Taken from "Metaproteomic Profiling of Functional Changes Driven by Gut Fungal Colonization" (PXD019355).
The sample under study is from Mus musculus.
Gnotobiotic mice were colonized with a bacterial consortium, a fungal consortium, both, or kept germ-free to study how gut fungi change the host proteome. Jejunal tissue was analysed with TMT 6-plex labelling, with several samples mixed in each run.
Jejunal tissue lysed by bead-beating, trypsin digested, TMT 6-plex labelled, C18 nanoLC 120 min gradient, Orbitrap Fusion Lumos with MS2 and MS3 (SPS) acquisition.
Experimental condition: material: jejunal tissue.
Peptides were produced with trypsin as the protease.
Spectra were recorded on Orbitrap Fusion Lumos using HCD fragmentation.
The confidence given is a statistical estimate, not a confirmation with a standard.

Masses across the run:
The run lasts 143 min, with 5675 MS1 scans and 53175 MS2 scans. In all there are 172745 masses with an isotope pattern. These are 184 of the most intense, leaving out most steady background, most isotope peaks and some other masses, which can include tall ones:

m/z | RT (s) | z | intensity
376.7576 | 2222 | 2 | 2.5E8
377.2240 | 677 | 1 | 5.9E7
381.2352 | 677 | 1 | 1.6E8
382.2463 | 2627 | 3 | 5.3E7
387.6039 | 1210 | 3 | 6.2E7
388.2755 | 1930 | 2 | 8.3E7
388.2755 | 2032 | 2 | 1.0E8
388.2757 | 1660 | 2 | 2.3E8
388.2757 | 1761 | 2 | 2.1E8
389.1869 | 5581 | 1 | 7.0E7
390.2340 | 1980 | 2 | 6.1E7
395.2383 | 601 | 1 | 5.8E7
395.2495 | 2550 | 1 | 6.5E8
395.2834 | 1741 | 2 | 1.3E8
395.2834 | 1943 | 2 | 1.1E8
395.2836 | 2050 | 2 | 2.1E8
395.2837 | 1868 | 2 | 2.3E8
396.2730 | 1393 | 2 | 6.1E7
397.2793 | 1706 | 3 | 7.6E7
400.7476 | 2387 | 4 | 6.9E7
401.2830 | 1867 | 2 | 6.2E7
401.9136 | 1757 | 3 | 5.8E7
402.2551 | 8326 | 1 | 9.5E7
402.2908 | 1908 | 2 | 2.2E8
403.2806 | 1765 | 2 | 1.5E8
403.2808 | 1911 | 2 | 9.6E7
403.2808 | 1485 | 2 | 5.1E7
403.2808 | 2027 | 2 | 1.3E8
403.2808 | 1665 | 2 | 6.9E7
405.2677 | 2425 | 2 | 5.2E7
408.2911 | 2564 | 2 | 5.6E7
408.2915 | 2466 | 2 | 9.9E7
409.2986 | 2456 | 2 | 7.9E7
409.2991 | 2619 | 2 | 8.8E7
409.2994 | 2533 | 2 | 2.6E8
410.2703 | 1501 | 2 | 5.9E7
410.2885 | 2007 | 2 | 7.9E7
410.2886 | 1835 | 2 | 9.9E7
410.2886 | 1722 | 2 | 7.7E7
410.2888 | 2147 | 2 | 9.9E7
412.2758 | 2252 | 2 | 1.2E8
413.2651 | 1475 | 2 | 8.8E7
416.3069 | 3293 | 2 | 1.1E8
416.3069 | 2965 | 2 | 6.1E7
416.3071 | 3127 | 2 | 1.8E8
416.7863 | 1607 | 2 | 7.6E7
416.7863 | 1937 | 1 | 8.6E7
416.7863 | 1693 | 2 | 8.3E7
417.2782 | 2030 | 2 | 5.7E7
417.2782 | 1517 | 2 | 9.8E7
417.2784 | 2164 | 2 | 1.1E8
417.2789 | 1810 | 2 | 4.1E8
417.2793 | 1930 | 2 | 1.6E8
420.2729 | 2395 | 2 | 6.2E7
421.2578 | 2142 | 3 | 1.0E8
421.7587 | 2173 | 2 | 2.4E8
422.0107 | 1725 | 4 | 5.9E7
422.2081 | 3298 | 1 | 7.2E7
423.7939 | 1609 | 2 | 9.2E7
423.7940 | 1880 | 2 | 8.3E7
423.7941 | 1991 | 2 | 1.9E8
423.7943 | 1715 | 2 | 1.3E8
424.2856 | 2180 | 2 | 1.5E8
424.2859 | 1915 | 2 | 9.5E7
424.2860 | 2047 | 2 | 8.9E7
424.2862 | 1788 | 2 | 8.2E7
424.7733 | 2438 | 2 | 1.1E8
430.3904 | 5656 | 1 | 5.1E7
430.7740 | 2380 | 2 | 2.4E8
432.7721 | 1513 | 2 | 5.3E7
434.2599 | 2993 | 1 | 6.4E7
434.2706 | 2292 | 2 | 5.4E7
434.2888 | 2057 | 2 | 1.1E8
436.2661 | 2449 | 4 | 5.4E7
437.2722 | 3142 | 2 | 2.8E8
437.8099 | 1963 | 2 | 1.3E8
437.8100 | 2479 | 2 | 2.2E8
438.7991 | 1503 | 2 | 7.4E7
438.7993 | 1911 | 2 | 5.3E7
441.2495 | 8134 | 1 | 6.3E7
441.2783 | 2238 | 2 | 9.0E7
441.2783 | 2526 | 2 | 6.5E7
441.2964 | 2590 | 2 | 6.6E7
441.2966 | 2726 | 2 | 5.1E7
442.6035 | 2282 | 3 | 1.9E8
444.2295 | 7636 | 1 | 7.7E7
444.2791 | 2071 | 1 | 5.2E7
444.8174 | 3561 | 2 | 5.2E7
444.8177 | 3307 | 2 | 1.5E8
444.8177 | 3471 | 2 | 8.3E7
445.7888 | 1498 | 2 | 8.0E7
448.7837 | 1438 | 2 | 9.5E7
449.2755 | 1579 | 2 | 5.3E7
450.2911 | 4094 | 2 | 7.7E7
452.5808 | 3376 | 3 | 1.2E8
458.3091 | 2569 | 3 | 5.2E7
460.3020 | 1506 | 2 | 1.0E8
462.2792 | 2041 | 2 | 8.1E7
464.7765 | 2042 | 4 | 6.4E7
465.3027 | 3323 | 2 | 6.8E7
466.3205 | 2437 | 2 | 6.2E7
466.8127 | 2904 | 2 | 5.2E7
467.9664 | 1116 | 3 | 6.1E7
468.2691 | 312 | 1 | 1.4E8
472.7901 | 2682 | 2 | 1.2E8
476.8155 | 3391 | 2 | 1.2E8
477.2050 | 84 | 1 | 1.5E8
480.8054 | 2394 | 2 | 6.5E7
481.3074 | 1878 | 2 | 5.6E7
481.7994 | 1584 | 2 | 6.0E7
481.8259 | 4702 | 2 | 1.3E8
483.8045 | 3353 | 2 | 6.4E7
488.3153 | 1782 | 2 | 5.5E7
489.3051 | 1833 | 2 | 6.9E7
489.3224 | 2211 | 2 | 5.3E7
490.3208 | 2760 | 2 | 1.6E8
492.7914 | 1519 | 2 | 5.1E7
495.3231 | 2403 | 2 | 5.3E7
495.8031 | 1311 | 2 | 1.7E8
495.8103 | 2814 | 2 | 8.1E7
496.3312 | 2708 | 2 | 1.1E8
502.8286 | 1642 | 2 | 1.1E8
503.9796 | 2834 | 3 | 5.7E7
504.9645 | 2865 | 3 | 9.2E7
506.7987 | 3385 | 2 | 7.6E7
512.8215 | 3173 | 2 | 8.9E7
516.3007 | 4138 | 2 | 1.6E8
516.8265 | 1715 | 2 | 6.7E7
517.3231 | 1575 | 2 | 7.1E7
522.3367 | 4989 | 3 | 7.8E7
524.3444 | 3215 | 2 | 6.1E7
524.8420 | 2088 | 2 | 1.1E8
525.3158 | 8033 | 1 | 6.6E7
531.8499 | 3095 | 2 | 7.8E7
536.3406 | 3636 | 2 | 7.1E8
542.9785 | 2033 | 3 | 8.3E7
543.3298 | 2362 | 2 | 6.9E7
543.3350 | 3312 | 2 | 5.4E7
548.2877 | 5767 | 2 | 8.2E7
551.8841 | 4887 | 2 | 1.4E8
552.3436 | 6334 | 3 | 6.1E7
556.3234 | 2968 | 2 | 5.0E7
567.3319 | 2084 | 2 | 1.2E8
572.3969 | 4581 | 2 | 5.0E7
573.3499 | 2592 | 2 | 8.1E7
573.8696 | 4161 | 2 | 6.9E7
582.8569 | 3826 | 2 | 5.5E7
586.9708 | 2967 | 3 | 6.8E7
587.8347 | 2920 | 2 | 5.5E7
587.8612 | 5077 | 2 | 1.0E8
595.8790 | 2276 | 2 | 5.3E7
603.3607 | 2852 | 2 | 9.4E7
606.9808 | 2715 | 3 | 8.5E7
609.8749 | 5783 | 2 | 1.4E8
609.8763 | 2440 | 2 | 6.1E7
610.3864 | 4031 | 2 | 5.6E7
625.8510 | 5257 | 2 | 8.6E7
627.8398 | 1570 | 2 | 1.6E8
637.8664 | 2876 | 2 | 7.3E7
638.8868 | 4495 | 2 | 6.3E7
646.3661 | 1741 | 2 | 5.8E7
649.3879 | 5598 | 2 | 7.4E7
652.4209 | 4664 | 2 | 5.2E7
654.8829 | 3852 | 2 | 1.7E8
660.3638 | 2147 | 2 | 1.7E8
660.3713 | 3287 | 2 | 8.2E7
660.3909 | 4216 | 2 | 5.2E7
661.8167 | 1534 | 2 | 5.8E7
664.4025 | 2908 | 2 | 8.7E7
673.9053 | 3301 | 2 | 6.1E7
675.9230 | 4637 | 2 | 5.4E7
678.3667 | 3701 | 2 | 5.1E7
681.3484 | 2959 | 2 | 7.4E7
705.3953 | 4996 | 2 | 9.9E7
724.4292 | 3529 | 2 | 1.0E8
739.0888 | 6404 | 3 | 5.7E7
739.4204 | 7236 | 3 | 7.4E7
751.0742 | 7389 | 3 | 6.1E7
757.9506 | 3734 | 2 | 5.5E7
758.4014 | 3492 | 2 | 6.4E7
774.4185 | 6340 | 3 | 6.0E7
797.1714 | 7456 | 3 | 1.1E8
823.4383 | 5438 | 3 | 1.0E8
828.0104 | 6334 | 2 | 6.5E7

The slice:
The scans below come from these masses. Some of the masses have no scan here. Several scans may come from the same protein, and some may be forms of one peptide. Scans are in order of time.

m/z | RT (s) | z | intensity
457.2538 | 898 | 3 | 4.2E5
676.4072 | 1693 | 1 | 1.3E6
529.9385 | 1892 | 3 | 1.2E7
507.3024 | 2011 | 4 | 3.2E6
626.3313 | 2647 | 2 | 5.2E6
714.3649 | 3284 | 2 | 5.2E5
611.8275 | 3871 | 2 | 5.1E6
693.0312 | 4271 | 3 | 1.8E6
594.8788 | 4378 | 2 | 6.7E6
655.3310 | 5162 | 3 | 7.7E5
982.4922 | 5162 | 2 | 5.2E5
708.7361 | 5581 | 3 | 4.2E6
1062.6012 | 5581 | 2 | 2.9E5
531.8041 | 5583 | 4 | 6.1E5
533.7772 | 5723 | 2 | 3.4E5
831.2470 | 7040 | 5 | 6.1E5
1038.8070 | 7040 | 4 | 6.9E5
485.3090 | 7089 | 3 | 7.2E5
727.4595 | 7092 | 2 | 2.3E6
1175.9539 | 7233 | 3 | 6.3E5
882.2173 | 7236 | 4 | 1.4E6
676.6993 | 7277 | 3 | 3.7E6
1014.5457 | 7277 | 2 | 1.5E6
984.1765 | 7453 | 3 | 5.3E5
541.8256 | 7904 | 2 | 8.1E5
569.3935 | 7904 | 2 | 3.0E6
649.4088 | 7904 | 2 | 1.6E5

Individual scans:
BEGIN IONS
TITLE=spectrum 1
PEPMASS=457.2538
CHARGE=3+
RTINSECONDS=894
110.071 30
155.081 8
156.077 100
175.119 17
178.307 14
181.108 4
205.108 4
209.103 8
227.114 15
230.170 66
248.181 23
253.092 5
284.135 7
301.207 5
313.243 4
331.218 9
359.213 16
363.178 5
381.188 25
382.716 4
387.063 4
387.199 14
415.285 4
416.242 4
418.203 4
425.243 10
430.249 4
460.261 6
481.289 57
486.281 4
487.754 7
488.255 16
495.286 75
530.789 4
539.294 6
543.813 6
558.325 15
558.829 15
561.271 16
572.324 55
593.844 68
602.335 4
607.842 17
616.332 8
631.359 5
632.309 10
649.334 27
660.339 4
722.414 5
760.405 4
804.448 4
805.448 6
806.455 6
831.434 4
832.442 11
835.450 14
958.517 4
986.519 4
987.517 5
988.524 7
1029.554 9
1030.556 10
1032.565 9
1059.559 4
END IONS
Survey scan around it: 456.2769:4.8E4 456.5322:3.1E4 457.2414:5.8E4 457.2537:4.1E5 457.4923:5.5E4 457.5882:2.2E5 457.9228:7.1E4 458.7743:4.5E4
Fragment matches:
156.08,y1 +H
227.11,y2 +A
284.14,y3 +G
381.19,y4 +P
359.21,b1 +(tmt)-E
488.26,b2 +E
632.31,b4 +SG
495.29,b5 2+ +K(tmt)
543.81,b6 2+ +P
572.32,b7 2+ +G
607.84,b8 2+ +A
209.10,y2-H2O
363.18,y4-H2O
486.28,b5-H2O 2+
331.22,a1
460.26,a2
155.08,int PG
415.29,int GK(tmt)
631.36,int ESGK(tmt)
110.07,immonium H
230.17,cleaved tag
Proposed sequence: (tmt)-EESGK(tmt)PGAH
Probability: 0.99
Competing matches: none
Source protein: Heterogeneous nuclear ribonucleoproteins A2/B1 (Hnrnpa2b1, O88569)

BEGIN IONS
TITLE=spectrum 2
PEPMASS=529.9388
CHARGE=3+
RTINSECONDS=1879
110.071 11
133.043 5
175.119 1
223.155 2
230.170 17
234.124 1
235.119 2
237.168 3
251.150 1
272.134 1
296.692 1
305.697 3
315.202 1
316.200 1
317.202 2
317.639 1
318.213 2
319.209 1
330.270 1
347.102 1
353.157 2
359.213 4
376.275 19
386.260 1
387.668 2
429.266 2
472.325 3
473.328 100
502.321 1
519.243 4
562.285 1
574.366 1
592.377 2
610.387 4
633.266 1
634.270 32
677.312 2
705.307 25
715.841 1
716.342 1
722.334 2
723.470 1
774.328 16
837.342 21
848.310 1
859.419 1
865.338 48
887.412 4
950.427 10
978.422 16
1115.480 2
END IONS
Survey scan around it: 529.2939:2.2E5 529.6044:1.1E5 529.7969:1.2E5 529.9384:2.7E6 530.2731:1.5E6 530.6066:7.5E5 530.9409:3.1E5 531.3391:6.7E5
Fragment matches:
376.28,y1 +K(tmt)
473.33,y2 +P
237.17,y2 2+
610.39,y3 +H
305.70,y3 2+
723.47,y4 +L
359.21,b1 +(tmt)-E
519.24,b2 +C(cam)
634.27,b3 +D
705.31,b4 +A
865.34,b5 +C(cam)
978.42,b6 +L
1115.48,b7 +H
592.38,y3-H2O
677.31,a4
837.34,a5
950.43,a6
223.16,int LH-CO
235.12,int HP
251.15,int LH
347.10,int C(cam)DA
110.07,immonium H
133.04,immonium C(cam)
230.17,cleaved tag
Proposed sequence: (tmt)-EC(cam)DAC(cam)LHPK(tmt)
Probability: 0.99
Competing matches: none
Source protein: Alcohol dehydrogenase 6A (class V) (Adh6a, E9Q5Z6)

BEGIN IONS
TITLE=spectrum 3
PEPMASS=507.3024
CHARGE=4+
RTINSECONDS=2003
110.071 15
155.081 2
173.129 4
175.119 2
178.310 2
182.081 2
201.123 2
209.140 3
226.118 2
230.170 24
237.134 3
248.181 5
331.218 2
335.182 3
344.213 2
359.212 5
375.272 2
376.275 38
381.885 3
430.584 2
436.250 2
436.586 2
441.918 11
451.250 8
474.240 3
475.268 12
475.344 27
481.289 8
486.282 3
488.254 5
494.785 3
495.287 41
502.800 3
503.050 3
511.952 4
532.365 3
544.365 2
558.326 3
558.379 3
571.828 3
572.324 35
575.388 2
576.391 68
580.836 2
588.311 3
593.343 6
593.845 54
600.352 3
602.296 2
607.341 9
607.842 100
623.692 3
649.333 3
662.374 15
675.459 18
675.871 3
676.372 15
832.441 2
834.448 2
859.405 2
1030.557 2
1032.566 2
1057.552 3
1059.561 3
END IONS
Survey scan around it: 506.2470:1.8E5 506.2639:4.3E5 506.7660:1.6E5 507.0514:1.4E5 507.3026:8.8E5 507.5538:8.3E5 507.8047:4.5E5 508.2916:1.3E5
Relative to scan 1, the neutral mass is about 656.44 Da heavier. The peaks in common include that scan's b1, b2, b5 2+, b7 2+ and b8 2+.
Fragment matches:
376.28,y1 +K(tmt)
475.34,y2 +V
576.39,y3 +T
675.46,y4 +V
359.21,b1 +(tmt)-E
488.25,b2 +E
495.29,b5 2+ +SGK(tmt)
572.32,b7 2+ +PG
607.84,b8 2+ +A
676.37,b9 2+ +H
451.25,b9 3+
558.38,y3-H2O
486.28,b5-H2O 2+
331.22,a1
502.80,prec-H2O 4+
503.05,prec-NH3 4+
155.08,int PG
173.13,int VT-CO
201.12,int VT
209.14,int HV-CO
226.12,int PGA
237.13,int HV
110.07,immonium H
230.17,cleaved tag
Proposed sequence: (tmt)-EESGK(tmt)PGAHVTVK(tmt)
Probability: 0.99
Competing matches: none
Source protein: Heterogeneous nuclear ribonucleoproteins A2/B1 (Hnrnpa2b1, O88569)

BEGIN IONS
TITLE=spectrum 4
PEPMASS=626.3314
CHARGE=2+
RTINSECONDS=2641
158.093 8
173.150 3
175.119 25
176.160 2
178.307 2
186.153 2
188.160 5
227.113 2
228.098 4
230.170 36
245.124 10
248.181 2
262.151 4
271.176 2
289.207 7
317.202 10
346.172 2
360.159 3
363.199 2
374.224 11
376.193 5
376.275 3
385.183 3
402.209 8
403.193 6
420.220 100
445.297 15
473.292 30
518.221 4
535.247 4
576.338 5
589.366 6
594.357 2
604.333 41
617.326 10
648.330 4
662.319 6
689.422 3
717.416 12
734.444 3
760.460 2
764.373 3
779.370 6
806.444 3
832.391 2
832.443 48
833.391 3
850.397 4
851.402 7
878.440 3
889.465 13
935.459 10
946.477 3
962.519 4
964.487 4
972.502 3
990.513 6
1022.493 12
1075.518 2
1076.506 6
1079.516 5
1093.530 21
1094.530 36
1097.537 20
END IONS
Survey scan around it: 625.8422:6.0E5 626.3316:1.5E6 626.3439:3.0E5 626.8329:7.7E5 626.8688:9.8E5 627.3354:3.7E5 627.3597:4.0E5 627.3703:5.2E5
Fragment matches:
175.12,y1 +R
262.15,y2 +S
363.20,y3 +T
420.22,y4 +G
535.25,y5 +D
648.33,y6 +L
779.37,y7 +M
878.44,y8 +V
935.46,y9 +G
317.20,b1 +(tmt)-S
374.22,b2 +G
473.29,b3 +V
604.33,b4 +M
717.42,b5 +L
832.44,b6 +D
889.47,b7 +G
990.51,b8 +T
158.09,y1-NH3
245.12,y2-NH3
346.17,y3-NH3
402.21,y4-H2O
403.19,y4-NH3
518.22,y5-NH3
972.50,b8-H2O
289.21,a1
445.30,a3
576.34,a4
689.42,a5
962.52,a8
617.33,prec-H2O 2+
360.16,int MLD
230.17,cleaved tag
Proposed sequence: (tmt)-SGVMLDGTSR
Probability: 0.99
Competing matches: none
Source protein: Alcohol dehydrogenase 6A (class V) (Adh6a, E9Q5Z6)

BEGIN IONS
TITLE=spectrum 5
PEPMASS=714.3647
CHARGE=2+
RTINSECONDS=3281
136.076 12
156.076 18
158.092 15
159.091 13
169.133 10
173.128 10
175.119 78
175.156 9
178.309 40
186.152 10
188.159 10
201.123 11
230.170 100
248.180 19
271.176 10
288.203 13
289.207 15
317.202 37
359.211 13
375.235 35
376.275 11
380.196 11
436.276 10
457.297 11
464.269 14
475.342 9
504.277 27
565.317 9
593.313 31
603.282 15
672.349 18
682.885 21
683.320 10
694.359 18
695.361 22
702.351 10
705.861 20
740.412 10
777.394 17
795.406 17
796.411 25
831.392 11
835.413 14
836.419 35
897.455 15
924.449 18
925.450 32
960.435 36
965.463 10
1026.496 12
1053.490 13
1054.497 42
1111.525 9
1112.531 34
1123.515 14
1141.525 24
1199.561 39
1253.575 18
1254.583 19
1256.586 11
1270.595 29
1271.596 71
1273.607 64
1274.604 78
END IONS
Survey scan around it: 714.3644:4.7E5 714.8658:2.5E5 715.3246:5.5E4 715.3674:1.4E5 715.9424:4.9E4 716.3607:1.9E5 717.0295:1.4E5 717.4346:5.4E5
Fragment matches:
175.12,y1 +R
288.20,y2 +L
375.24,y3 +S
504.28,y4 +E
835.41,y7 +TTE
1111.53,y9 +FE
317.20,b1 +(tmt)-S
464.27,b2 +F
593.31,b3 +E
694.36,b4 +T
795.41,b5 +T
924.45,b6 +E
1053.49,b7 +E
158.09,y1-NH3
271.18,y2-NH3
777.39,b5-H2O
289.21,a1
436.28,a2
565.32,a3
230.17,cleaved tag
Proposed sequence: (tmt)-SFETTEESLR
Probability: 0.99
Competing matches: none
Source protein: Heterogeneous nuclear ribonucleoproteins A2/B1 (Hnrnpa2b1, O88569)

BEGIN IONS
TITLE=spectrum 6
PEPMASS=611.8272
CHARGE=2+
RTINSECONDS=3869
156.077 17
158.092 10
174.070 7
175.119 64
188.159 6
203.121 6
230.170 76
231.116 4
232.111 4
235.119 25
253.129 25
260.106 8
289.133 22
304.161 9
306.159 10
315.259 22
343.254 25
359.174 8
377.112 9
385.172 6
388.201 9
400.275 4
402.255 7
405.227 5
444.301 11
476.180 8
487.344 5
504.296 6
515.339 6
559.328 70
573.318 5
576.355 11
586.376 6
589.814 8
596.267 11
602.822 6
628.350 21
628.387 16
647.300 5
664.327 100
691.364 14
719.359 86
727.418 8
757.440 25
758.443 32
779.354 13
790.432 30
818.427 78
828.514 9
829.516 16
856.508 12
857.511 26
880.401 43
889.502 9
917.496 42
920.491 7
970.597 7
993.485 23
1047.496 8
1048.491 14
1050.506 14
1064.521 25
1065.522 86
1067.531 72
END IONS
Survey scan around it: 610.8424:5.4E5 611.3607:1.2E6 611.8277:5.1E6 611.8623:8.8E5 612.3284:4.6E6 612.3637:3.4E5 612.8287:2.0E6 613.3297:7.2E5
Fragment matches:
175.12,y1 +R
306.16,y2 +M
405.23,y3 +V
504.30,y4 +V
664.33,y5 +C(cam)
779.35,y6 +D
880.40,y7 +T
343.25,b1 +(tmt)-L
444.30,b2 +T
559.33,b3 +D
719.36,b4 +C(cam)
818.43,b5 +V
917.50,b6 +V
158.09,y1-NH3
289.13,y2-NH3
388.20,y3-NH3
647.30,y5-NH3
315.26,a1
691.36,a4
790.43,a5
889.50,a6
602.82,prec-H2O 2+
203.12,int VM-CO
231.12,int VM
232.11,int C(cam)V-CO
260.11,int C(cam)V
359.17,int C(cam)VV
377.11,int TDC(cam)
476.18,int TDC(cam)V
230.17,cleaved tag
Proposed sequence: (tmt)-LTDC(cam)VVMR
Probability: 0.99
Competing matches: none
Source protein: Heterogeneous nuclear ribonucleoproteins A2/B1 (Hnrnpa2b1, O88569) (or a close relative)

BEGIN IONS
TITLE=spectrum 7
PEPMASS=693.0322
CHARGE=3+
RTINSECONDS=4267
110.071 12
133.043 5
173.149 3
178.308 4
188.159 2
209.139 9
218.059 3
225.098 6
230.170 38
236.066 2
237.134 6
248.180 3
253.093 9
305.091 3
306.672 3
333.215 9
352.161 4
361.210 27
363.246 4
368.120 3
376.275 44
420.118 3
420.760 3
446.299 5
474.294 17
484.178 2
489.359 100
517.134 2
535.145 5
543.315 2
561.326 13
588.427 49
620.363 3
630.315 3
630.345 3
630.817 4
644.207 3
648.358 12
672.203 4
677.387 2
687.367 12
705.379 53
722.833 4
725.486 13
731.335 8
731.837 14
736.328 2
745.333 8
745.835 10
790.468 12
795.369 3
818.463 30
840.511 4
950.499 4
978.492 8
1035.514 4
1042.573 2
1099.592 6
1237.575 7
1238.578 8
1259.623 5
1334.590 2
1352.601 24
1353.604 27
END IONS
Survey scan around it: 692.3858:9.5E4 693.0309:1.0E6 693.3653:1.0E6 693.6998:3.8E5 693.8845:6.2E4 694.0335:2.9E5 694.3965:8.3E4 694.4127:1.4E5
Fragment matches:
376.28,y1 +K(tmt)
489.36,y2 +L
588.43,y3 +V
725.49,y4 +H
363.25,y4 2+
840.51,y5 +D
420.76,y5 2+
1042.57,y7 +SD
1099.59,y8 +G
1259.62,y9 +C(cam)
630.32,y9 2+
361.21,b1 +(tmt)-M
474.29,b2 +I
561.33,b3 +S
648.36,b4 +S
705.38,b5 +G
818.46,b6 +I
978.49,b7 +C(cam)
1035.51,b8 +G
1237.58,b10 +SD
1352.60,b11 +D
745.33,b12 2+ +H
543.32,b3-H2O
630.35,b4-H2O
1334.59,b11-H2O
736.33,b12-H2O 2+
333.22,a1
446.30,a2
620.36,a4
677.39,a5
790.47,a6
950.50,a7
209.14,int HV-CO
218.06,int C(cam)G
225.10,int DH-CO
237.13,int HV
253.09,int DH
305.09,int C(cam)GS
352.16,int DHV
368.12,int DDH
420.12,int C(cam)GSD
110.07,immonium H
133.04,immonium C(cam)
230.17,cleaved tag
630.82,y9 2+ isotope
745.84,b12 2+ isotope
1238.58,b10 isotope
1353.60,b11 isotope
Proposed sequence: (tmt)-MISSGIC(cam)GSDDHVLK(tmt)
Probability: 0.99
Competing matches: none
Source protein: Alcohol dehydrogenase 6A (class V) (Adh6a, E9Q5Z6)

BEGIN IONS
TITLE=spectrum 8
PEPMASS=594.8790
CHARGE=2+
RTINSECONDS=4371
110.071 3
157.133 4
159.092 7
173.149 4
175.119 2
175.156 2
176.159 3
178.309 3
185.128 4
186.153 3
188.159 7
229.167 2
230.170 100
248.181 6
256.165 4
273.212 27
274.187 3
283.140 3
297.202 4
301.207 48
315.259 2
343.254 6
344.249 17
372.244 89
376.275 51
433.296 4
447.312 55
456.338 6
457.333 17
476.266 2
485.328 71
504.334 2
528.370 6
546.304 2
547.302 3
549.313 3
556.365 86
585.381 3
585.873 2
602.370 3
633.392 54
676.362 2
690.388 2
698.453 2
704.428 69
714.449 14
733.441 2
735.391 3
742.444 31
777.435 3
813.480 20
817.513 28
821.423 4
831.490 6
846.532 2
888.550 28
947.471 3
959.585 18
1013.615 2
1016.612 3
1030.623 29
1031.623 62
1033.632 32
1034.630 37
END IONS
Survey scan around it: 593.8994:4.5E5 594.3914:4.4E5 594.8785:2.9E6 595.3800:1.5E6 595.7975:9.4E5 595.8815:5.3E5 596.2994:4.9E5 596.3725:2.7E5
Fragment matches:
376.28,y1 +K(tmt)
447.31,y2 +A
633.39,y3 +W
704.43,y4 +A
817.51,y5 +I
888.55,y6 +A
301.21,b1 +(tmt)-A
372.24,b2 +A
485.33,b3 +I
556.37,b4 +A
742.44,b5 +W
813.48,b6 +A
273.21,a1
344.25,a2
457.33,a3
528.37,a4
714.45,a5
585.87,prec-H2O 2+
157.13,int AI-CO
185.13,int AI
256.17,int AIA
159.09,immonium W
230.17,cleaved tag
Proposed sequence: (tmt)-AAIAWAK(tmt)
Probability: 0.99
Competing matches: none
Source protein: Alcohol dehydrogenase 6A (class V) (Adh6a, E9Q5Z6)

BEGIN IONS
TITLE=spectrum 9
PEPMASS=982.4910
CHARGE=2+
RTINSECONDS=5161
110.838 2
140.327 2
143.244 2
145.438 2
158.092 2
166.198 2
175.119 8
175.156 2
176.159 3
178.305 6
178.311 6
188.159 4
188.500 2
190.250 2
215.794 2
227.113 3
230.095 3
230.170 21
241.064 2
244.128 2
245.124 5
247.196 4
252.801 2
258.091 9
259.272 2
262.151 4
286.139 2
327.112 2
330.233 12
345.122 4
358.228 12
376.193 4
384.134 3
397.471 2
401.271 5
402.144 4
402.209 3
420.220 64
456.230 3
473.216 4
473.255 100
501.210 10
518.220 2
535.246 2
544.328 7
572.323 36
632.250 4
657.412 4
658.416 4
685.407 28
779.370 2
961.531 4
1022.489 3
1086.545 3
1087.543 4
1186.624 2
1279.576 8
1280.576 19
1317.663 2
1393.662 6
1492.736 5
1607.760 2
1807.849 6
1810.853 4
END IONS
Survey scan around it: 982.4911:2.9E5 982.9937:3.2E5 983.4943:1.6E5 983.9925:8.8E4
Relative to scan 4, this peptide measures about 712.32 Da heavier. Recurring here: that scan's y1, y2, y4, y5 and y7. Moved by the same mass: scan 4's b2 to 1086.55 (b8 here).
Fragment matches:
175.12,y1 +R
262.15,y2 +S
420.22,y4 +GT
535.25,y5 +D
779.37,y7 +ML
1022.49,y10 +SGV
1279.58,y12 +PC(cam)
358.23,b1 +(tmt)-Q
473.26,b2 +D
572.32,b3 +V
685.41,b4 +L
1086.55,b8
158.09,y1-NH3
245.12,y2-NH3
402.21,y4-H2O
518.22,y5-NH3
456.23,b2-NH3
330.23,a1
544.33,a3
657.41,a4
230.10,int PC(cam)-CO
244.13,int SGV
258.09,int PC(cam)
286.14,int LDG
327.11,int PC(cam)S-H2O
345.12,int PC(cam)S
402.14,int PC(cam)SG
501.21,int PC(cam)SGV
632.25,int PC(cam)SGVM
230.17,cleaved tag
Proposed sequence: (tmt)-QDVLPC(cam)SGVMLDGTSR
Probability: 0.99
Competing matches: none
Source protein: Alcohol dehydrogenase 6A (class V) (Adh6a, E9Q5Z6)

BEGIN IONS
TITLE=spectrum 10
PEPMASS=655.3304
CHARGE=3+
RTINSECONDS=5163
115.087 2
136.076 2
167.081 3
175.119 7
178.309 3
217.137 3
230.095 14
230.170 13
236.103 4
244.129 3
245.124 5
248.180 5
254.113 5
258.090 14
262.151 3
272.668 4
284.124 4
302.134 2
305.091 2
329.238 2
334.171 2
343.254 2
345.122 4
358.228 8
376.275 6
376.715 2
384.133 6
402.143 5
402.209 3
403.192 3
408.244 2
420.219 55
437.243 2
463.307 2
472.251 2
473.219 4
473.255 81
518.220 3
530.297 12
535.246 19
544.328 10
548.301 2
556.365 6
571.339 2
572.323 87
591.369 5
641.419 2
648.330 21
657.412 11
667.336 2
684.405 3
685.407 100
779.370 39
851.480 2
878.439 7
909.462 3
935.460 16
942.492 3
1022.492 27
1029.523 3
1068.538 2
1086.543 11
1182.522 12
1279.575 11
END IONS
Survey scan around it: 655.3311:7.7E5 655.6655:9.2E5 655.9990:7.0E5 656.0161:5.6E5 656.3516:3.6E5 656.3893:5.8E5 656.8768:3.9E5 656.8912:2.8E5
Same neutral mass as scan 9, at another charge and at about the same time. Shared peaks include that scan's b8, y1, y2, y4, y5, y7, y10 and y12.
Fragment matches:
175.12,y1 +R
262.15,y2 +S
420.22,y4 +GT
535.25,y5 +D
648.33,y6 +L
779.37,y7 +M
878.44,y8 +V
935.46,y9 +G
1022.49,y10 +S
1182.52,y11 +C(cam)
1279.58,y12 +P
358.23,b1 +(tmt)-Q
473.26,b2 +D
572.32,b3 +V
685.41,b4 +L
942.49,b6 +PC(cam)
1029.52,b7 +S
1086.54,b8 +G
245.12,y2-NH3
402.21,y4-H2O
403.19,y4-NH3
518.22,y5-NH3
1068.54,b8-H2O
544.33,a3
657.41,a4
230.10,int PC(cam)-CO
244.13,int SGV
258.09,int PC(cam)
305.09,int C(cam)SG
345.12,int PC(cam)S
402.14,int PC(cam)SG
230.17,cleaved tag
Proposed sequence: (tmt)-QDVLPC(cam)SGVMLDGTSR
Probability: 0.99
Competing matches: none
Source protein: Alcohol dehydrogenase 6A (class V) (Adh6a, E9Q5Z6)

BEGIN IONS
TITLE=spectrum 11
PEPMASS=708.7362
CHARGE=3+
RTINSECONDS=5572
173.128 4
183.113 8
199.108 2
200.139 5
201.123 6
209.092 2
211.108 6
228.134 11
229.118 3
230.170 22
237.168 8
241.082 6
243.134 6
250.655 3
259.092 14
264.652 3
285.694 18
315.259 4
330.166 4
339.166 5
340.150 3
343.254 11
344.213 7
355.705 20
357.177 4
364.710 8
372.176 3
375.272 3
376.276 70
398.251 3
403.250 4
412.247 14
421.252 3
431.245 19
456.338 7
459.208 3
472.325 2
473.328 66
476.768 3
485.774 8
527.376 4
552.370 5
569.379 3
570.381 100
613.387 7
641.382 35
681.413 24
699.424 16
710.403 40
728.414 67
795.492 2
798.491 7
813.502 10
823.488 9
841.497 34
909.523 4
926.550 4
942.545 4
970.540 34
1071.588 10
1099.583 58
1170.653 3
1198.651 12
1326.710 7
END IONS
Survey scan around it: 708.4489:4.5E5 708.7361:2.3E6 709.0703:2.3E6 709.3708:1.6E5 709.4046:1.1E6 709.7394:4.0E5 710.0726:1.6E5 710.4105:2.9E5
Fragment matches:
376.28,y1 +K(tmt)
473.33,y2 +P
237.17,y2 2+
570.38,y3 +P
285.69,y3 2+
699.42,y4 +E
798.49,y5 +V
926.55,y6 +Q
344.21,b1 +(tmt)-N
431.25,b2 +S
641.38,b4 +PL
728.41,b5 +S
841.50,b6 +I
970.54,b7 +E
1099.58,b8 +E
1198.65,b9 +V
1326.71,b10 +Q
552.37,y3-H2O
681.41,y4-H2O
909.52,y6-NH3
710.40,b5-H2O
823.49,b6-H2O
403.25,a2
613.39,a4
813.50,a6
942.55,a7
1071.59,a8
1170.65,a9
173.13,int LS-CO
183.11,int LS-H2O
200.14,int VQ-CO
201.12,int LS
211.11,int EV-H2O
228.13,int VQ
229.12,int EV
241.08,int EE-H2O
243.13,int IE
259.09,int EE
330.17,int SIE
339.17,int EVQ-H2O
357.18,int EVQ
372.18,int IEE
459.21,int SIEE
230.17,cleaved tag
Proposed sequence: (tmt)-NSPLSIEEVQVEPPK(tmt)
Probability: 0.99
Competing matches: none
Source protein: Alcohol dehydrogenase 6A (class V) (Adh6a, E9Q5Z6)

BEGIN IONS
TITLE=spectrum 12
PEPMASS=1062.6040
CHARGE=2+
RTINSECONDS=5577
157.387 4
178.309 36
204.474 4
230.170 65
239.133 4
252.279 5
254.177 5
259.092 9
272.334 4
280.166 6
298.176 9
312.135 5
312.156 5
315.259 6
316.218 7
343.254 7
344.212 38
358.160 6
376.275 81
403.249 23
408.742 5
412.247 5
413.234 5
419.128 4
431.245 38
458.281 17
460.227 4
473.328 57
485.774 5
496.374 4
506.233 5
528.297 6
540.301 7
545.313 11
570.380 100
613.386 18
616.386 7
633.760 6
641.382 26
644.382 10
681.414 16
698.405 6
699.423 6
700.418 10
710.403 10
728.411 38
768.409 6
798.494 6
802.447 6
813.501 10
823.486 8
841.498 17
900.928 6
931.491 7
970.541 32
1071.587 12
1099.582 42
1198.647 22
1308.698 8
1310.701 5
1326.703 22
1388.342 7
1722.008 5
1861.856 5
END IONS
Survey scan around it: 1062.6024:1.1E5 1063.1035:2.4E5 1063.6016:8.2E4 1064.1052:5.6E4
Same neutral mass as scan 11, at another charge and at about the same time. Recurring here: that scan's b8, b9, b10, y1, y2, y3, y4 and y5.
Fragment matches:
376.28,y1 +K(tmt)
473.33,y2 +P
570.38,y3 +P
699.42,y4 +E
798.49,y5 +V
344.21,b1 +(tmt)-N
431.25,b2 +S
528.30,b3 +P
641.38,b4 +L
728.41,b5 +S
841.50,b6 +I
970.54,b7 +E
1099.58,b8 +E
1198.65,b9 +V
1326.70,b10 +Q
681.41,y4-H2O
413.23,b2-H2O
710.40,b5-H2O
823.49,b6-H2O
1308.70,b10-H2O
316.22,a1
403.25,a2
613.39,a4
700.42,a5
813.50,a6
1071.59,a8
259.09,int EE
280.17,int SPL-H2O
298.18,int SPL
358.16,int EEV
540.30,int PLSIE
230.17,cleaved tag
Proposed sequence: (tmt)-NSPLSIEEVQVEPPK(tmt)
Probability: 0.99
Competing matches: none
Source protein: Alcohol dehydrogenase 6A (class V) (Adh6a, E9Q5Z6)

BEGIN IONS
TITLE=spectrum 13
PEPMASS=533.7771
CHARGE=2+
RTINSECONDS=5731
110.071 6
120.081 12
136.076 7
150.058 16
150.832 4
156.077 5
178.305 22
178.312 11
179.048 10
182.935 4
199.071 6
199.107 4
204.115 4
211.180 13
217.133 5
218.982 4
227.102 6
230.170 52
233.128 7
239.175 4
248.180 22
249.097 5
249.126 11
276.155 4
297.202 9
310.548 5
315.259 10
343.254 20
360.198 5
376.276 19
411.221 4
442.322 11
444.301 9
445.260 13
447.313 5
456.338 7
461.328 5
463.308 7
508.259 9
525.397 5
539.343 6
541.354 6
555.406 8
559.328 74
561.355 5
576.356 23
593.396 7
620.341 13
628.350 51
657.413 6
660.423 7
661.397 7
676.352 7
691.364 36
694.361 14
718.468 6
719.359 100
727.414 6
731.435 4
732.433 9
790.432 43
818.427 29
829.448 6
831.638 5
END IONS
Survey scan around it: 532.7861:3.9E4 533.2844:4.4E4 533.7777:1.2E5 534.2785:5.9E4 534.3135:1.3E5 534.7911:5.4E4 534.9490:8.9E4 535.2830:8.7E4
Compared with scan 6, the neutral mass is about 156.10 Da lighter. The peaks in common include scan 6's b1, b2, b3, b4 and b5. Moved by the same mass: that scan's y2 to 150.06 (y1 here), y3 to 249.13 (y2 here).
Fragment matches:
150.06,y1 +M
249.13,y2 +V
343.25,b1 +(tmt)-L
444.30,b2 +T
559.33,b3 +D
719.36,b4 +C(cam)
818.43,b5 +V
315.26,a1
691.36,a4
790.43,a5
230.17,cleaved tag
Proposed sequence: (tmt)-LTDC(cam)VVM
Probability: 0.98
Competing matches: none
Source protein: Heterogeneous nuclear ribonucleoproteins A2/B1 (Hnrnpa2b1, O88569) (or a close relative)

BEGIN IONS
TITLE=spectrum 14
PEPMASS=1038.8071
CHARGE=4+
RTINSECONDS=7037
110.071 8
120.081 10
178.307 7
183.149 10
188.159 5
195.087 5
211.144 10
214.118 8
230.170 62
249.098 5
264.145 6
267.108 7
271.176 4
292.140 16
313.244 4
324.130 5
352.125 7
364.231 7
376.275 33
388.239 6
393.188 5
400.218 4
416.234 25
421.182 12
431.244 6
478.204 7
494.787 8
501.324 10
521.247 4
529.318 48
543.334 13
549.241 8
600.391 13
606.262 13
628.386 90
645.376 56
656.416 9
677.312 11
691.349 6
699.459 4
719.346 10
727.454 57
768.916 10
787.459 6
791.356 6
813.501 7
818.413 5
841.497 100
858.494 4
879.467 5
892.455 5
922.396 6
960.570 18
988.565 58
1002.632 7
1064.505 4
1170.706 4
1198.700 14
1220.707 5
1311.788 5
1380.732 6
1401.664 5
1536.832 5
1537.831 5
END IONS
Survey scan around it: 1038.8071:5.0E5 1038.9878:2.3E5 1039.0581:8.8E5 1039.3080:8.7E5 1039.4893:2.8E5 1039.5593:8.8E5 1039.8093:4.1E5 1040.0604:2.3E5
Fragment matches:
376.28,y1 +K(tmt)
645.38,y4 +PGD
1002.63,y5 +K(tmt)
1220.71,y7 +SM
1380.73,y8 +C(cam)
1536.83,y10 +GV
768.92,y10 2+
416.23,b2 +(tmt)-GE
529.32,b3 +L
628.39,b4 +V
727.45,b5 +V
841.50,b6 +N
988.57,b7 +F
1198.70,b9 +PL
1311.79,b10 +I
388.24,a2
501.32,a3
600.39,a4
699.46,a5
813.50,a6
960.57,a7
1170.71,a9
183.15,int PL-CO
195.09,int GH
211.14,int PL
214.12,int VN
249.10,int HE-H2O
267.11,int HE
292.14,int PGH
324.13,int GHE
421.18,int PGHE
478.20,int PGHEG
549.24,int PGHEGA
110.07,immonium H
120.08,immonium F
230.17,cleaved tag
1537.83,y10 isotope
Proposed sequence: (tmt)-GELVVNFPLIPGHEGAGIVESVGDGVC(cam)SMK(tmt)PGDK(tmt)
Probability: 0.90
Competing matches: none
Source protein: Alcohol dehydrogenase 6A (class V) (Adh6a, E9Q5Z6)

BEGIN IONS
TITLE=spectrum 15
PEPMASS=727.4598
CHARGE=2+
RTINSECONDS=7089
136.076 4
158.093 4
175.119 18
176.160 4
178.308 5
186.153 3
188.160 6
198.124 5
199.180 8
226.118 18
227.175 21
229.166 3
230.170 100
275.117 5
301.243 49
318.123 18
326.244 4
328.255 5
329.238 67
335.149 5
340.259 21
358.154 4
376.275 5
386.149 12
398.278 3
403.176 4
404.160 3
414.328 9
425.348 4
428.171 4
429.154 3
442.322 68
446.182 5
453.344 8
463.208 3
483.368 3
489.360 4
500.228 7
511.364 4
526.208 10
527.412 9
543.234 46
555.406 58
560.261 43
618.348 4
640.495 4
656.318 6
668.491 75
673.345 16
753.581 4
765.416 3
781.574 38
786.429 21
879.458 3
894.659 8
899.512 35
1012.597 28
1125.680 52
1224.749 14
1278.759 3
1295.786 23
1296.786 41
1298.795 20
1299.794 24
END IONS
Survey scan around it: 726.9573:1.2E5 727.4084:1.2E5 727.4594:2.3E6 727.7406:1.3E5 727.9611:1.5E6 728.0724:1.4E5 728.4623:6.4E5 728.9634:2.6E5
Fragment matches:
175.12,y1 +R
335.15,y2 +C(cam)
463.21,y3 +Q
560.26,y4 +P
673.35,y5 +I
786.43,y6 +I
899.51,y7 +L
1012.60,y8 +I
1125.68,y9 +L
329.24,b1 +(tmt)-V
442.32,b2 +L
555.41,b3 +I
668.49,b4 +L
781.57,b5 +I
894.66,b6 +I
158.09,y1-NH3
318.12,y2-NH3
446.18,y3-NH3
543.23,y4-NH3
656.32,y5-NH3
301.24,a1
414.33,a2
527.41,a3
640.50,a4
753.58,a5
198.12,int PQ-CO
199.18,int LI-CO
226.12,int PQ
227.18,int LI
340.26,int LIL
386.15,int PQC(cam)
453.34,int LILI
230.17,cleaved tag
Proposed sequence: (tmt)-VLILIIPQC(cam)R
Probability: 0.99
Competing matches: none
Source protein: Alcohol dehydrogenase 6A (class V) (Adh6a, E9Q5Z6)

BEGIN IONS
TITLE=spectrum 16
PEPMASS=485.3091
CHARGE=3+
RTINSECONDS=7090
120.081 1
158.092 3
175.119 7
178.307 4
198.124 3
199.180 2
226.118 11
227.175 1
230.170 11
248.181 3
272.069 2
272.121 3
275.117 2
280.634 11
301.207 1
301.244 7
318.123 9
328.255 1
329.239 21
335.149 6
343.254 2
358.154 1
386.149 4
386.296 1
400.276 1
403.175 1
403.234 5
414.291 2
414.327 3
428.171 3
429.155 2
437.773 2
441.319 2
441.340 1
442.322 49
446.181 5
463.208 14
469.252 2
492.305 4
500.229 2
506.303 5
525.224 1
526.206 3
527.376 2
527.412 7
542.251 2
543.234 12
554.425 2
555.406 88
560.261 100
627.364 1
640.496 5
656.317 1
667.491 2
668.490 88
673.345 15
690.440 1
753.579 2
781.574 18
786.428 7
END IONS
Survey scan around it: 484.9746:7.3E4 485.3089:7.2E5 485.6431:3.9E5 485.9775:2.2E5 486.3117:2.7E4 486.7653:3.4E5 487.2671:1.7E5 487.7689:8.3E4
The same neutral mass as scan 15, at another charge and at about the same time. The peaks in common include that scan's b4, b5, y1, y2, y3, y4, y5 and y6.
Fragment matches:
175.12,y1 +R
335.15,y2 +C(cam)
463.21,y3 +Q
560.26,y4 +P
280.63,y4 2+
673.35,y5 +I
786.43,y6 +I
329.24,b1 +(tmt)-V
442.32,b2 +L
555.41,b3 +I
668.49,b4 +L
781.57,b5 +I
158.09,y1-NH3
318.12,y2-NH3
446.18,y3-NH3
542.25,y4-H2O
543.23,y4-NH3
272.12,y4-NH3 2+
656.32,y5-NH3
301.24,a1
414.33,a2
527.41,a3
640.50,a4
753.58,a5
198.12,int PQ-CO
199.18,int LI-CO
226.12,int PQ
227.18,int LI
386.15,int PQC(cam)
230.17,cleaved tag
Proposed sequence: (tmt)-VLILIIPQC(cam)R
Probability: 0.99
Competing matches: none
Source protein: Alcohol dehydrogenase 6A (class V) (Adh6a, E9Q5Z6)

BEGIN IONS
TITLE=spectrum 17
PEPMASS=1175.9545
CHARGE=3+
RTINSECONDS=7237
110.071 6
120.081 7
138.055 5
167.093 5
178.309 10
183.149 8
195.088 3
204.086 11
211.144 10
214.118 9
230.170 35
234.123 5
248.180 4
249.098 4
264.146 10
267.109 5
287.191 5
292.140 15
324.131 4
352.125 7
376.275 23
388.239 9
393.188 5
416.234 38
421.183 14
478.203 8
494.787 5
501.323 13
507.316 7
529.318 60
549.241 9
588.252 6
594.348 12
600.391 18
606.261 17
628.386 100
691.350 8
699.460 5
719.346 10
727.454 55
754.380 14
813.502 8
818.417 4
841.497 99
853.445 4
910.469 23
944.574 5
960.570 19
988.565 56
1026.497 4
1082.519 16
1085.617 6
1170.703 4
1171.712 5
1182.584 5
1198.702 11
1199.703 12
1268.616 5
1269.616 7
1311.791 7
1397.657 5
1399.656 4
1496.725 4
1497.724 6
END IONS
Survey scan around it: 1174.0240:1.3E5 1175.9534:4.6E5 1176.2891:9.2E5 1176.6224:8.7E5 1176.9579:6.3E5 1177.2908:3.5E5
Compared with scan 14, the neutral mass is about 626.36 Da lighter. The peaks in common include scan 14's b3, b4, b5, b6, b7, b9, b10 and y1. Shifted by that mass: that scan's y7 to 594.35 (y3 here), y8 to 754.38 (y4 here), y10 to 910.47 (y6 here).
Fragment matches:
376.28,y1 +K(tmt)
507.32,y2 +M
594.35,y3 +S
754.38,y4 +C(cam)
853.45,y5 +V
910.47,y6 +G
1082.52,y8 +GD
1268.62,y10 +SV
1397.66,y11 +E
1496.73,y12 +V
287.19,b1 +(tmt)-G
416.23,b2 +E
529.32,b3 +L
628.39,b4 +V
727.45,b5 +V
841.50,b6 +N
988.57,b7 +F
1085.62,b8 +P
1198.70,b9 +L
1311.79,b10 +I
388.24,a2
501.32,a3
600.39,a4
699.46,a5
813.50,a6
960.57,a7
1170.70,a9
167.09,int GH-CO
183.15,int PL-CO
195.09,int GH
211.14,int PL
214.12,int VN
249.10,int HE-H2O
267.11,int HE
292.14,int PGH
324.13,int GHE
421.18,int PGHE
478.20,int PGHEG
549.24,int PGHEGA
110.07,immonium H
120.08,immonium F
230.17,cleaved tag
1171.71,a9 isotope
1199.70,b9 isotope
1269.62,y10 isotope
1497.72,y12 isotope
Proposed sequence: (tmt)-GELVVNFPLIPGHEGAGIVESVGDGVC(cam)SMK(tmt)
Probability: 0.99
Competing matches: none
Source protein: Alcohol dehydrogenase 6A (class V) (Adh6a, E9Q5Z6)

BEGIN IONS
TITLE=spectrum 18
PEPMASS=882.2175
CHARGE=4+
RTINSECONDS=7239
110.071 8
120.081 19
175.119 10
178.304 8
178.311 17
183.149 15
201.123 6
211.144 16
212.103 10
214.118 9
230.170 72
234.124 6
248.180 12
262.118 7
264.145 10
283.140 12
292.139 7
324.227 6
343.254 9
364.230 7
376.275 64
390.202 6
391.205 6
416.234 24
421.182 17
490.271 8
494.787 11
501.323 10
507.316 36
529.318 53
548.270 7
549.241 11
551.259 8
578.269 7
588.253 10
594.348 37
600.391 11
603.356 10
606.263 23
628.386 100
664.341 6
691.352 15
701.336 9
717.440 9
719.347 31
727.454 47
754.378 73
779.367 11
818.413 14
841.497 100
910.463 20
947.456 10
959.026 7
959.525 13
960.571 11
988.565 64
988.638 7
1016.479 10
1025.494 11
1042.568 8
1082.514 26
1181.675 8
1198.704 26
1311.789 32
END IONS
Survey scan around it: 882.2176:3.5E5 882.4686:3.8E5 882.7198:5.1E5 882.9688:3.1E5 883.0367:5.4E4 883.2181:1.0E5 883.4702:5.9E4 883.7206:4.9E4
Same neutral mass as scan 17, in a different charge state and at about the same time. The peaks in common include that scan's b9, b10, y1, y2, y3, y4, y6 and y8.
Fragment matches:
376.28,y1 +K(tmt)
507.32,y2 +M
594.35,y3 +S
754.38,y4 +C(cam)
910.46,y6 +GV
1025.49,y7 +D
1082.51,y8 +G
416.23,b2 +(tmt)-GE
529.32,b3 +L
628.39,b4 +V
727.45,b5 +V
841.50,b6 +N
988.57,b7 +F
1198.70,b9 +PL
1311.79,b10 +I
959.03,b17 2+
1181.68,b9-NH3
501.32,a3
600.39,a4
960.57,a7
183.15,int PL-CO
211.14,int PL
214.12,int VN
234.12,int NF-CO
262.12,int NF
292.14,int PGH
324.23,int PLI
421.18,int PGHE
549.24,int PGHEGA
110.07,immonium H
120.08,immonium F
230.17,cleaved tag
959.53,b17 2+ isotope
Proposed sequence: (tmt)-GELVVNFPLIPGHEGAGIVESVGDGVC(cam)SMK(tmt)
Probability: 0.99
Competing matches: none
Source protein: Alcohol dehydrogenase 6A (class V) (Adh6a, E9Q5Z6)

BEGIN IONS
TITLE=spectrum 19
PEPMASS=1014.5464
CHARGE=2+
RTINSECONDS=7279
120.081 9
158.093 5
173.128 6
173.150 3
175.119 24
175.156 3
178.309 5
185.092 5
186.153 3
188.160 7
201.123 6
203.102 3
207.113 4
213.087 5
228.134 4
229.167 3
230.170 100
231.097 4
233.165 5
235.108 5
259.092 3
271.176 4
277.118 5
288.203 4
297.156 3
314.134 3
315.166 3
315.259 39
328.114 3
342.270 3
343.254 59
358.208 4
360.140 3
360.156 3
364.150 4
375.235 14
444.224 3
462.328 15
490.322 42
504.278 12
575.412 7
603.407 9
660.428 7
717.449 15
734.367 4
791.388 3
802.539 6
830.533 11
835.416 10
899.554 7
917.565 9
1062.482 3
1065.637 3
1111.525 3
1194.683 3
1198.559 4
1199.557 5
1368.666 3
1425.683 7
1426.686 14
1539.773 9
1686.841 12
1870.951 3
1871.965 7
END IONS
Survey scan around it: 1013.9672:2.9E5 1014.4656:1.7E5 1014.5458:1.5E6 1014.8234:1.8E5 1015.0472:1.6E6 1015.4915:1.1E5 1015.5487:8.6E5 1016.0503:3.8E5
Compared with scan 5, the neutral mass is about 600.36 Da heavier. Recurring here: that scan's y1, y2, y3, y4, y7 and y9. Moved by the same mass: scan 5's b1 to 917.57 (b7 here).
Fragment matches:
175.12,y1 +R
288.20,y2 +L
375.24,y3 +S
504.28,y4 +E
734.37,y6 +TE
835.42,y7 +T
1111.53,y9 +FE
1198.56,y10 +S
1368.67,y12 +GL
1425.68,y13 +G
343.25,b1 +(tmt)-L
490.32,b2 +F
603.41,b3 +I
660.43,b4 +G
717.45,b5 +G
830.53,b6 +L
917.57,b7 +S
158.09,y1-NH3
271.18,y2-NH3
358.21,y3-NH3
899.55,b7-H2O
315.26,a1
462.33,a2
575.41,a3
802.54,a6
173.13,int LS-CO
185.09,int TT-H2O
201.12,int LS
203.10,int TT
207.11,int SF-CO
213.09,int ET-H2O
228.13,int IGG
231.10,int ET
235.11,int SF
259.09,int EE
277.12,int FE
315.17,int GGLS
360.14,int TEE
364.15,int SFE
120.08,immonium F
230.17,cleaved tag
1199.56,y10 isotope
Proposed sequence: (tmt)-LFIGGLSFETTEESLR
Probability: 0.99
Competing matches: none
Source protein: Heterogeneous nuclear ribonucleoproteins A2/B1 (Hnrnpa2b1, O88569)

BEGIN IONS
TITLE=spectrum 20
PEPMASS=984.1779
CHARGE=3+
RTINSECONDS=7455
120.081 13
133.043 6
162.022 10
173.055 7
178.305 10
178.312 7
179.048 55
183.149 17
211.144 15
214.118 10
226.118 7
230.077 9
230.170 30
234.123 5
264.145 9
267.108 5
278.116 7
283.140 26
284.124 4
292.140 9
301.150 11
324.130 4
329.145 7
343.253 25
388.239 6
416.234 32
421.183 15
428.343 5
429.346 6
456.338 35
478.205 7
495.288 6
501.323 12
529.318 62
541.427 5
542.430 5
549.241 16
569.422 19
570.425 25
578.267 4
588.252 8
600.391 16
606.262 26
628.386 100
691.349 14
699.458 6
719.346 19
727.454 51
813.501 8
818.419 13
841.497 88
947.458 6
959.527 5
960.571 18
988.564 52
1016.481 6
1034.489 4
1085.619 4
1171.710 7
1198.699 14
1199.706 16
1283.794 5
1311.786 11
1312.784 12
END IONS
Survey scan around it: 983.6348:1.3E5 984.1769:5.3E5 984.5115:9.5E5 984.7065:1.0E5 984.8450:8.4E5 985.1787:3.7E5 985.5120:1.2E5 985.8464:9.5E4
Compared with scan 18, this peptide measures about 575.33 Da lighter. Recurring here: that scan's b2, b3, b4, b5, b6, b7, b9 and b10. Shifted by that mass: that scan's y4 to 179.05 (y1 here).
Fragment matches:
179.05,y1 +C(cam)
278.12,y2 +V
1034.49,y10
416.23,b2 +(tmt)-GE
529.32,b3 +L
628.39,b4 +V
727.45,b5 +V
841.50,b6 +N
988.56,b7 +F
1085.62,b8 +P
1198.70,b9 +L
1311.79,b10 +I
388.24,a2
501.32,a3
600.39,a4
699.46,a5
813.50,a6
960.57,a7
1283.79,a10
173.06,int GD
183.15,int PL-CO
211.14,int PL
214.12,int VN
230.08,int GDG
267.11,int HE
292.14,int PGH
324.13,int GHE
329.15,int VGDG
421.18,int PGHE
478.21,int PGHEG
549.24,int PGHEGA
120.08,immonium F
133.04,immonium C(cam)
230.17,cleaved tag
1199.71,b9 isotope
1312.78,b10 isotope
Proposed sequence: (tmt)-GELVVNFPLIPGHEGAGIVESVGDGVC(cam)
Probability: 0.99
Competing matches: none
Source protein: Alcohol dehydrogenase 6A (class V) (Adh6a, E9Q5Z6)

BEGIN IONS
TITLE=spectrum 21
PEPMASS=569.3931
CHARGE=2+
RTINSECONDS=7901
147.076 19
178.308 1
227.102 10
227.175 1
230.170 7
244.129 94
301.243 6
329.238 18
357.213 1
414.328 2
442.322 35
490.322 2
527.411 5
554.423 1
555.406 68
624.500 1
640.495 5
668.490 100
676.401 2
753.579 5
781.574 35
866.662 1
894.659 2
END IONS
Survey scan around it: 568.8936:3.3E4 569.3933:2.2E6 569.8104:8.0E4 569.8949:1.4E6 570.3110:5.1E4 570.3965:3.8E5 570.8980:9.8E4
Compared with scan 15, the neutral mass is about 316.13 Da lighter. The peaks in common include scan 15's b1, b2, b3, b4, b5 and b6. Shifted by that mass: scan 15's y3 to 147.08 (y1 here), y4 to 244.13 (y2 here), y5 to 357.21 (y3 here).
Fragment matches:
147.08,y1 +Q
244.13,y2 +P
357.21,y3 +I
329.24,b1 +(tmt)-V
442.32,b2 +L
555.41,b3 +I
668.49,b4 +L
781.57,b5 +I
894.66,b6 +I
227.10,y2-NH3
301.24,a1
414.33,a2
527.41,a3
640.50,a4
753.58,a5
866.66,a6
227.18,int LI
230.17,cleaved tag
Proposed sequence: (tmt)-VLILIIPQ
Probability: 0.99
Competing matches: none
Source protein: Alcohol dehydrogenase 6A (class V) (Adh6a, E9Q5Z6)

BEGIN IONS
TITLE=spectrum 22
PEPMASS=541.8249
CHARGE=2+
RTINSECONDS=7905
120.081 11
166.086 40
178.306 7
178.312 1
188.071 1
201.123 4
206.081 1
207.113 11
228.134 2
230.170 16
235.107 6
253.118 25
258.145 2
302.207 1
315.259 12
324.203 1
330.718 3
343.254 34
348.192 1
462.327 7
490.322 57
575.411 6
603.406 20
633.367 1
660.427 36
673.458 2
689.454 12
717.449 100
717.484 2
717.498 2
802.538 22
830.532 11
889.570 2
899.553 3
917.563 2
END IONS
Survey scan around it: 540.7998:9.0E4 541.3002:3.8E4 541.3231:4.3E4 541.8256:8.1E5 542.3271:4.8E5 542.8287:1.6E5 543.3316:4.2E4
Relative to scan 19, this peptide measures about 945.44 Da lighter. The peaks in common include that scan's b1, b2, b3, b4, b5, b6 and b7. Shifted by that mass: scan 19's y9 to 166.09 (y1 here), y10 to 253.12 (y2 here).
Fragment matches:
166.09,y1 +F
253.12,y2 +S
343.25,b1 +(tmt)-L
490.32,b2 +F
603.41,b3 +I
660.43,b4 +G
717.45,b5 +G
830.53,b6 +L
917.56,b7 +S
235.11,y2-H2O
348.19,y3-H2O
899.55,b7-H2O
315.26,a1
462.33,a2
575.41,a3
689.45,a5
802.54,a6
889.57,a7
201.12,int LS
228.13,int IGG
258.15,int GLS
120.08,immonium F
230.17,cleaved tag
Proposed sequence: (tmt)-LFIGGLSF
Probability: 0.99
Competing matches: none
Source protein: Heterogeneous nuclear ribonucleoproteins A2/B1 (Hnrnpa2b1, O88569) (or a close relative)

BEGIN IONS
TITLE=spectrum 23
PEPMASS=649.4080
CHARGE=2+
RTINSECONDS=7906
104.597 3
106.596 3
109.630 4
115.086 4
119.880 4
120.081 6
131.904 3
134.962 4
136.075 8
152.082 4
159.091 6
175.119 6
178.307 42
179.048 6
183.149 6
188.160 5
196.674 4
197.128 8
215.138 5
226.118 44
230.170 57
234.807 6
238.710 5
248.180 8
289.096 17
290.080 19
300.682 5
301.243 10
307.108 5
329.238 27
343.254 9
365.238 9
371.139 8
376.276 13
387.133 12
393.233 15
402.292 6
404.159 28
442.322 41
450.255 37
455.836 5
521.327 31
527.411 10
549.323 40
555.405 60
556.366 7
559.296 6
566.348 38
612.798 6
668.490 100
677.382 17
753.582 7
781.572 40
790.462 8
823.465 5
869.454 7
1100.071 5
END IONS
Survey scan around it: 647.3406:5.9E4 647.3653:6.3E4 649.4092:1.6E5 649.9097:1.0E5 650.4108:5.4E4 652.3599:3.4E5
Compared with scan 15, this peptide measures about 156.10 Da lighter. Recurring here: that scan's b1, b2, b3, b4 and b5. Shifted by that mass: scan 15's y2 to 179.05 (y1 here), y3 to 307.11 (y2 here), y4 to 404.16 (y3 here).
Fragment matches:
179.05,y1 +C(cam)
307.11,y2 +Q
404.16,y3 +P
329.24,b1 +(tmt)-V
442.32,b2 +L
555.41,b3 +I
668.49,b4 +L
781.57,b5 +I
289.10,y2-H2O
290.08,y2-NH3
387.13,y3-NH3
301.24,a1
527.41,a3
753.58,a5
230.17,cleaved tag
Proposed sequence: (tmt)-VLILIIPQC(cam)
Probability: 0.99
Competing matches: none
Source protein: Alcohol dehydrogenase 6A (class V) (Adh6a, E9Q5Z6)

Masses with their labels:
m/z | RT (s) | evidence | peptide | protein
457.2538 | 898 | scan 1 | (tmt)-EESGK(tmt)PGAH | Hnrnpa2b1
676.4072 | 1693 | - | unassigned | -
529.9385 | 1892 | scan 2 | (tmt)-EC(cam)DAC(cam)LHPK(tmt) | Adh6a
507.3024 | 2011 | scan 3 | (tmt)-EESGK(tmt)PGAHVTVK(tmt) | Hnrnpa2b1
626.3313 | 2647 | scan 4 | (tmt)-SGVMLDGTSR | Adh6a
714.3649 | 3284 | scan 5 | (tmt)-SFETTEESLR | Hnrnpa2b1
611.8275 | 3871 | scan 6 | (tmt)-LTDC(cam)VVMR | Hnrnpa2b1 (or a close relative)
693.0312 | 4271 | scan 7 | (tmt)-MISSGIC(cam)GSDDHVLK(tmt) | Adh6a
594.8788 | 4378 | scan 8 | (tmt)-AAIAWAK(tmt) | Adh6a
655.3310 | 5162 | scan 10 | (tmt)-QDVLPC(cam)SGVMLDGTSR | Adh6a
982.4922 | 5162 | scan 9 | (tmt)-QDVLPC(cam)SGVMLDGTSR | Adh6a
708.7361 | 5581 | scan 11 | (tmt)-NSPLSIEEVQVEPPK(tmt) | Adh6a
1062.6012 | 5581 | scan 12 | (tmt)-NSPLSIEEVQVEPPK(tmt) | Adh6a
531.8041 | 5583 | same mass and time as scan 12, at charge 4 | (tmt)-NSPLSIEEVQVEPPK(tmt) | Adh6a
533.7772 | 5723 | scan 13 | (tmt)-LTDC(cam)VVM | Hnrnpa2b1 (or a close relative)
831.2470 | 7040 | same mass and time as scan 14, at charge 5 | (tmt)-GELVVNFPLIPGHEGAGIVESVGDGVC(cam)SMK(tmt)PGDK(tmt) | Adh6a
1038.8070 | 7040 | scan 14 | (tmt)-GELVVNFPLIPGHEGAGIVESVGDGVC(cam)SMK(tmt)PGDK(tmt) | Adh6a
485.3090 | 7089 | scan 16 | (tmt)-VLILIIPQC(cam)R | Adh6a
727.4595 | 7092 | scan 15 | (tmt)-VLILIIPQC(cam)R | Adh6a
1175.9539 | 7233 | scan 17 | (tmt)-GELVVNFPLIPGHEGAGIVESVGDGVC(cam)SMK(tmt) | Adh6a
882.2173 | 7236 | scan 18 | (tmt)-GELVVNFPLIPGHEGAGIVESVGDGVC(cam)SMK(tmt) | Adh6a
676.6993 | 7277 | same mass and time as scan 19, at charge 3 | (tmt)-LFIGGLSFETTEESLR | Hnrnpa2b1
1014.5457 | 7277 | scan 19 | (tmt)-LFIGGLSFETTEESLR | Hnrnpa2b1
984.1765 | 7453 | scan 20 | (tmt)-GELVVNFPLIPGHEGAGIVESVGDGVC(cam) | Adh6a
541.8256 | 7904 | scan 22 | (tmt)-LFIGGLSF | Hnrnpa2b1 (or a close relative)
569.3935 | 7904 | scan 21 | (tmt)-VLILIIPQ | Adh6a
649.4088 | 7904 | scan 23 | (tmt)-VLILIIPQC(cam) | Adh6a

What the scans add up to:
- Scans 1, 3, 5, 6, 13, 19 and 22: 7 peptides of Heterogeneous nuclear ribonucleoproteins A2/B1 (Hnrnpa2b1, O88569). These scans cover residues 23-38, 47-54 and 100-112 of its 353 residues. 3 of the peptides could also come from a close relative.
- Scans 2, 4, 7, 8, 9, 10, 11, 12, 14, 15, 16, 17, 18, 20, 21 and 23: 12 peptides of Alcohol dehydrogenase 6A (class V) (Adh6a, E9Q5Z6). These scans cover residues 12-33, 41-108 and 115-130 of its 375 residues.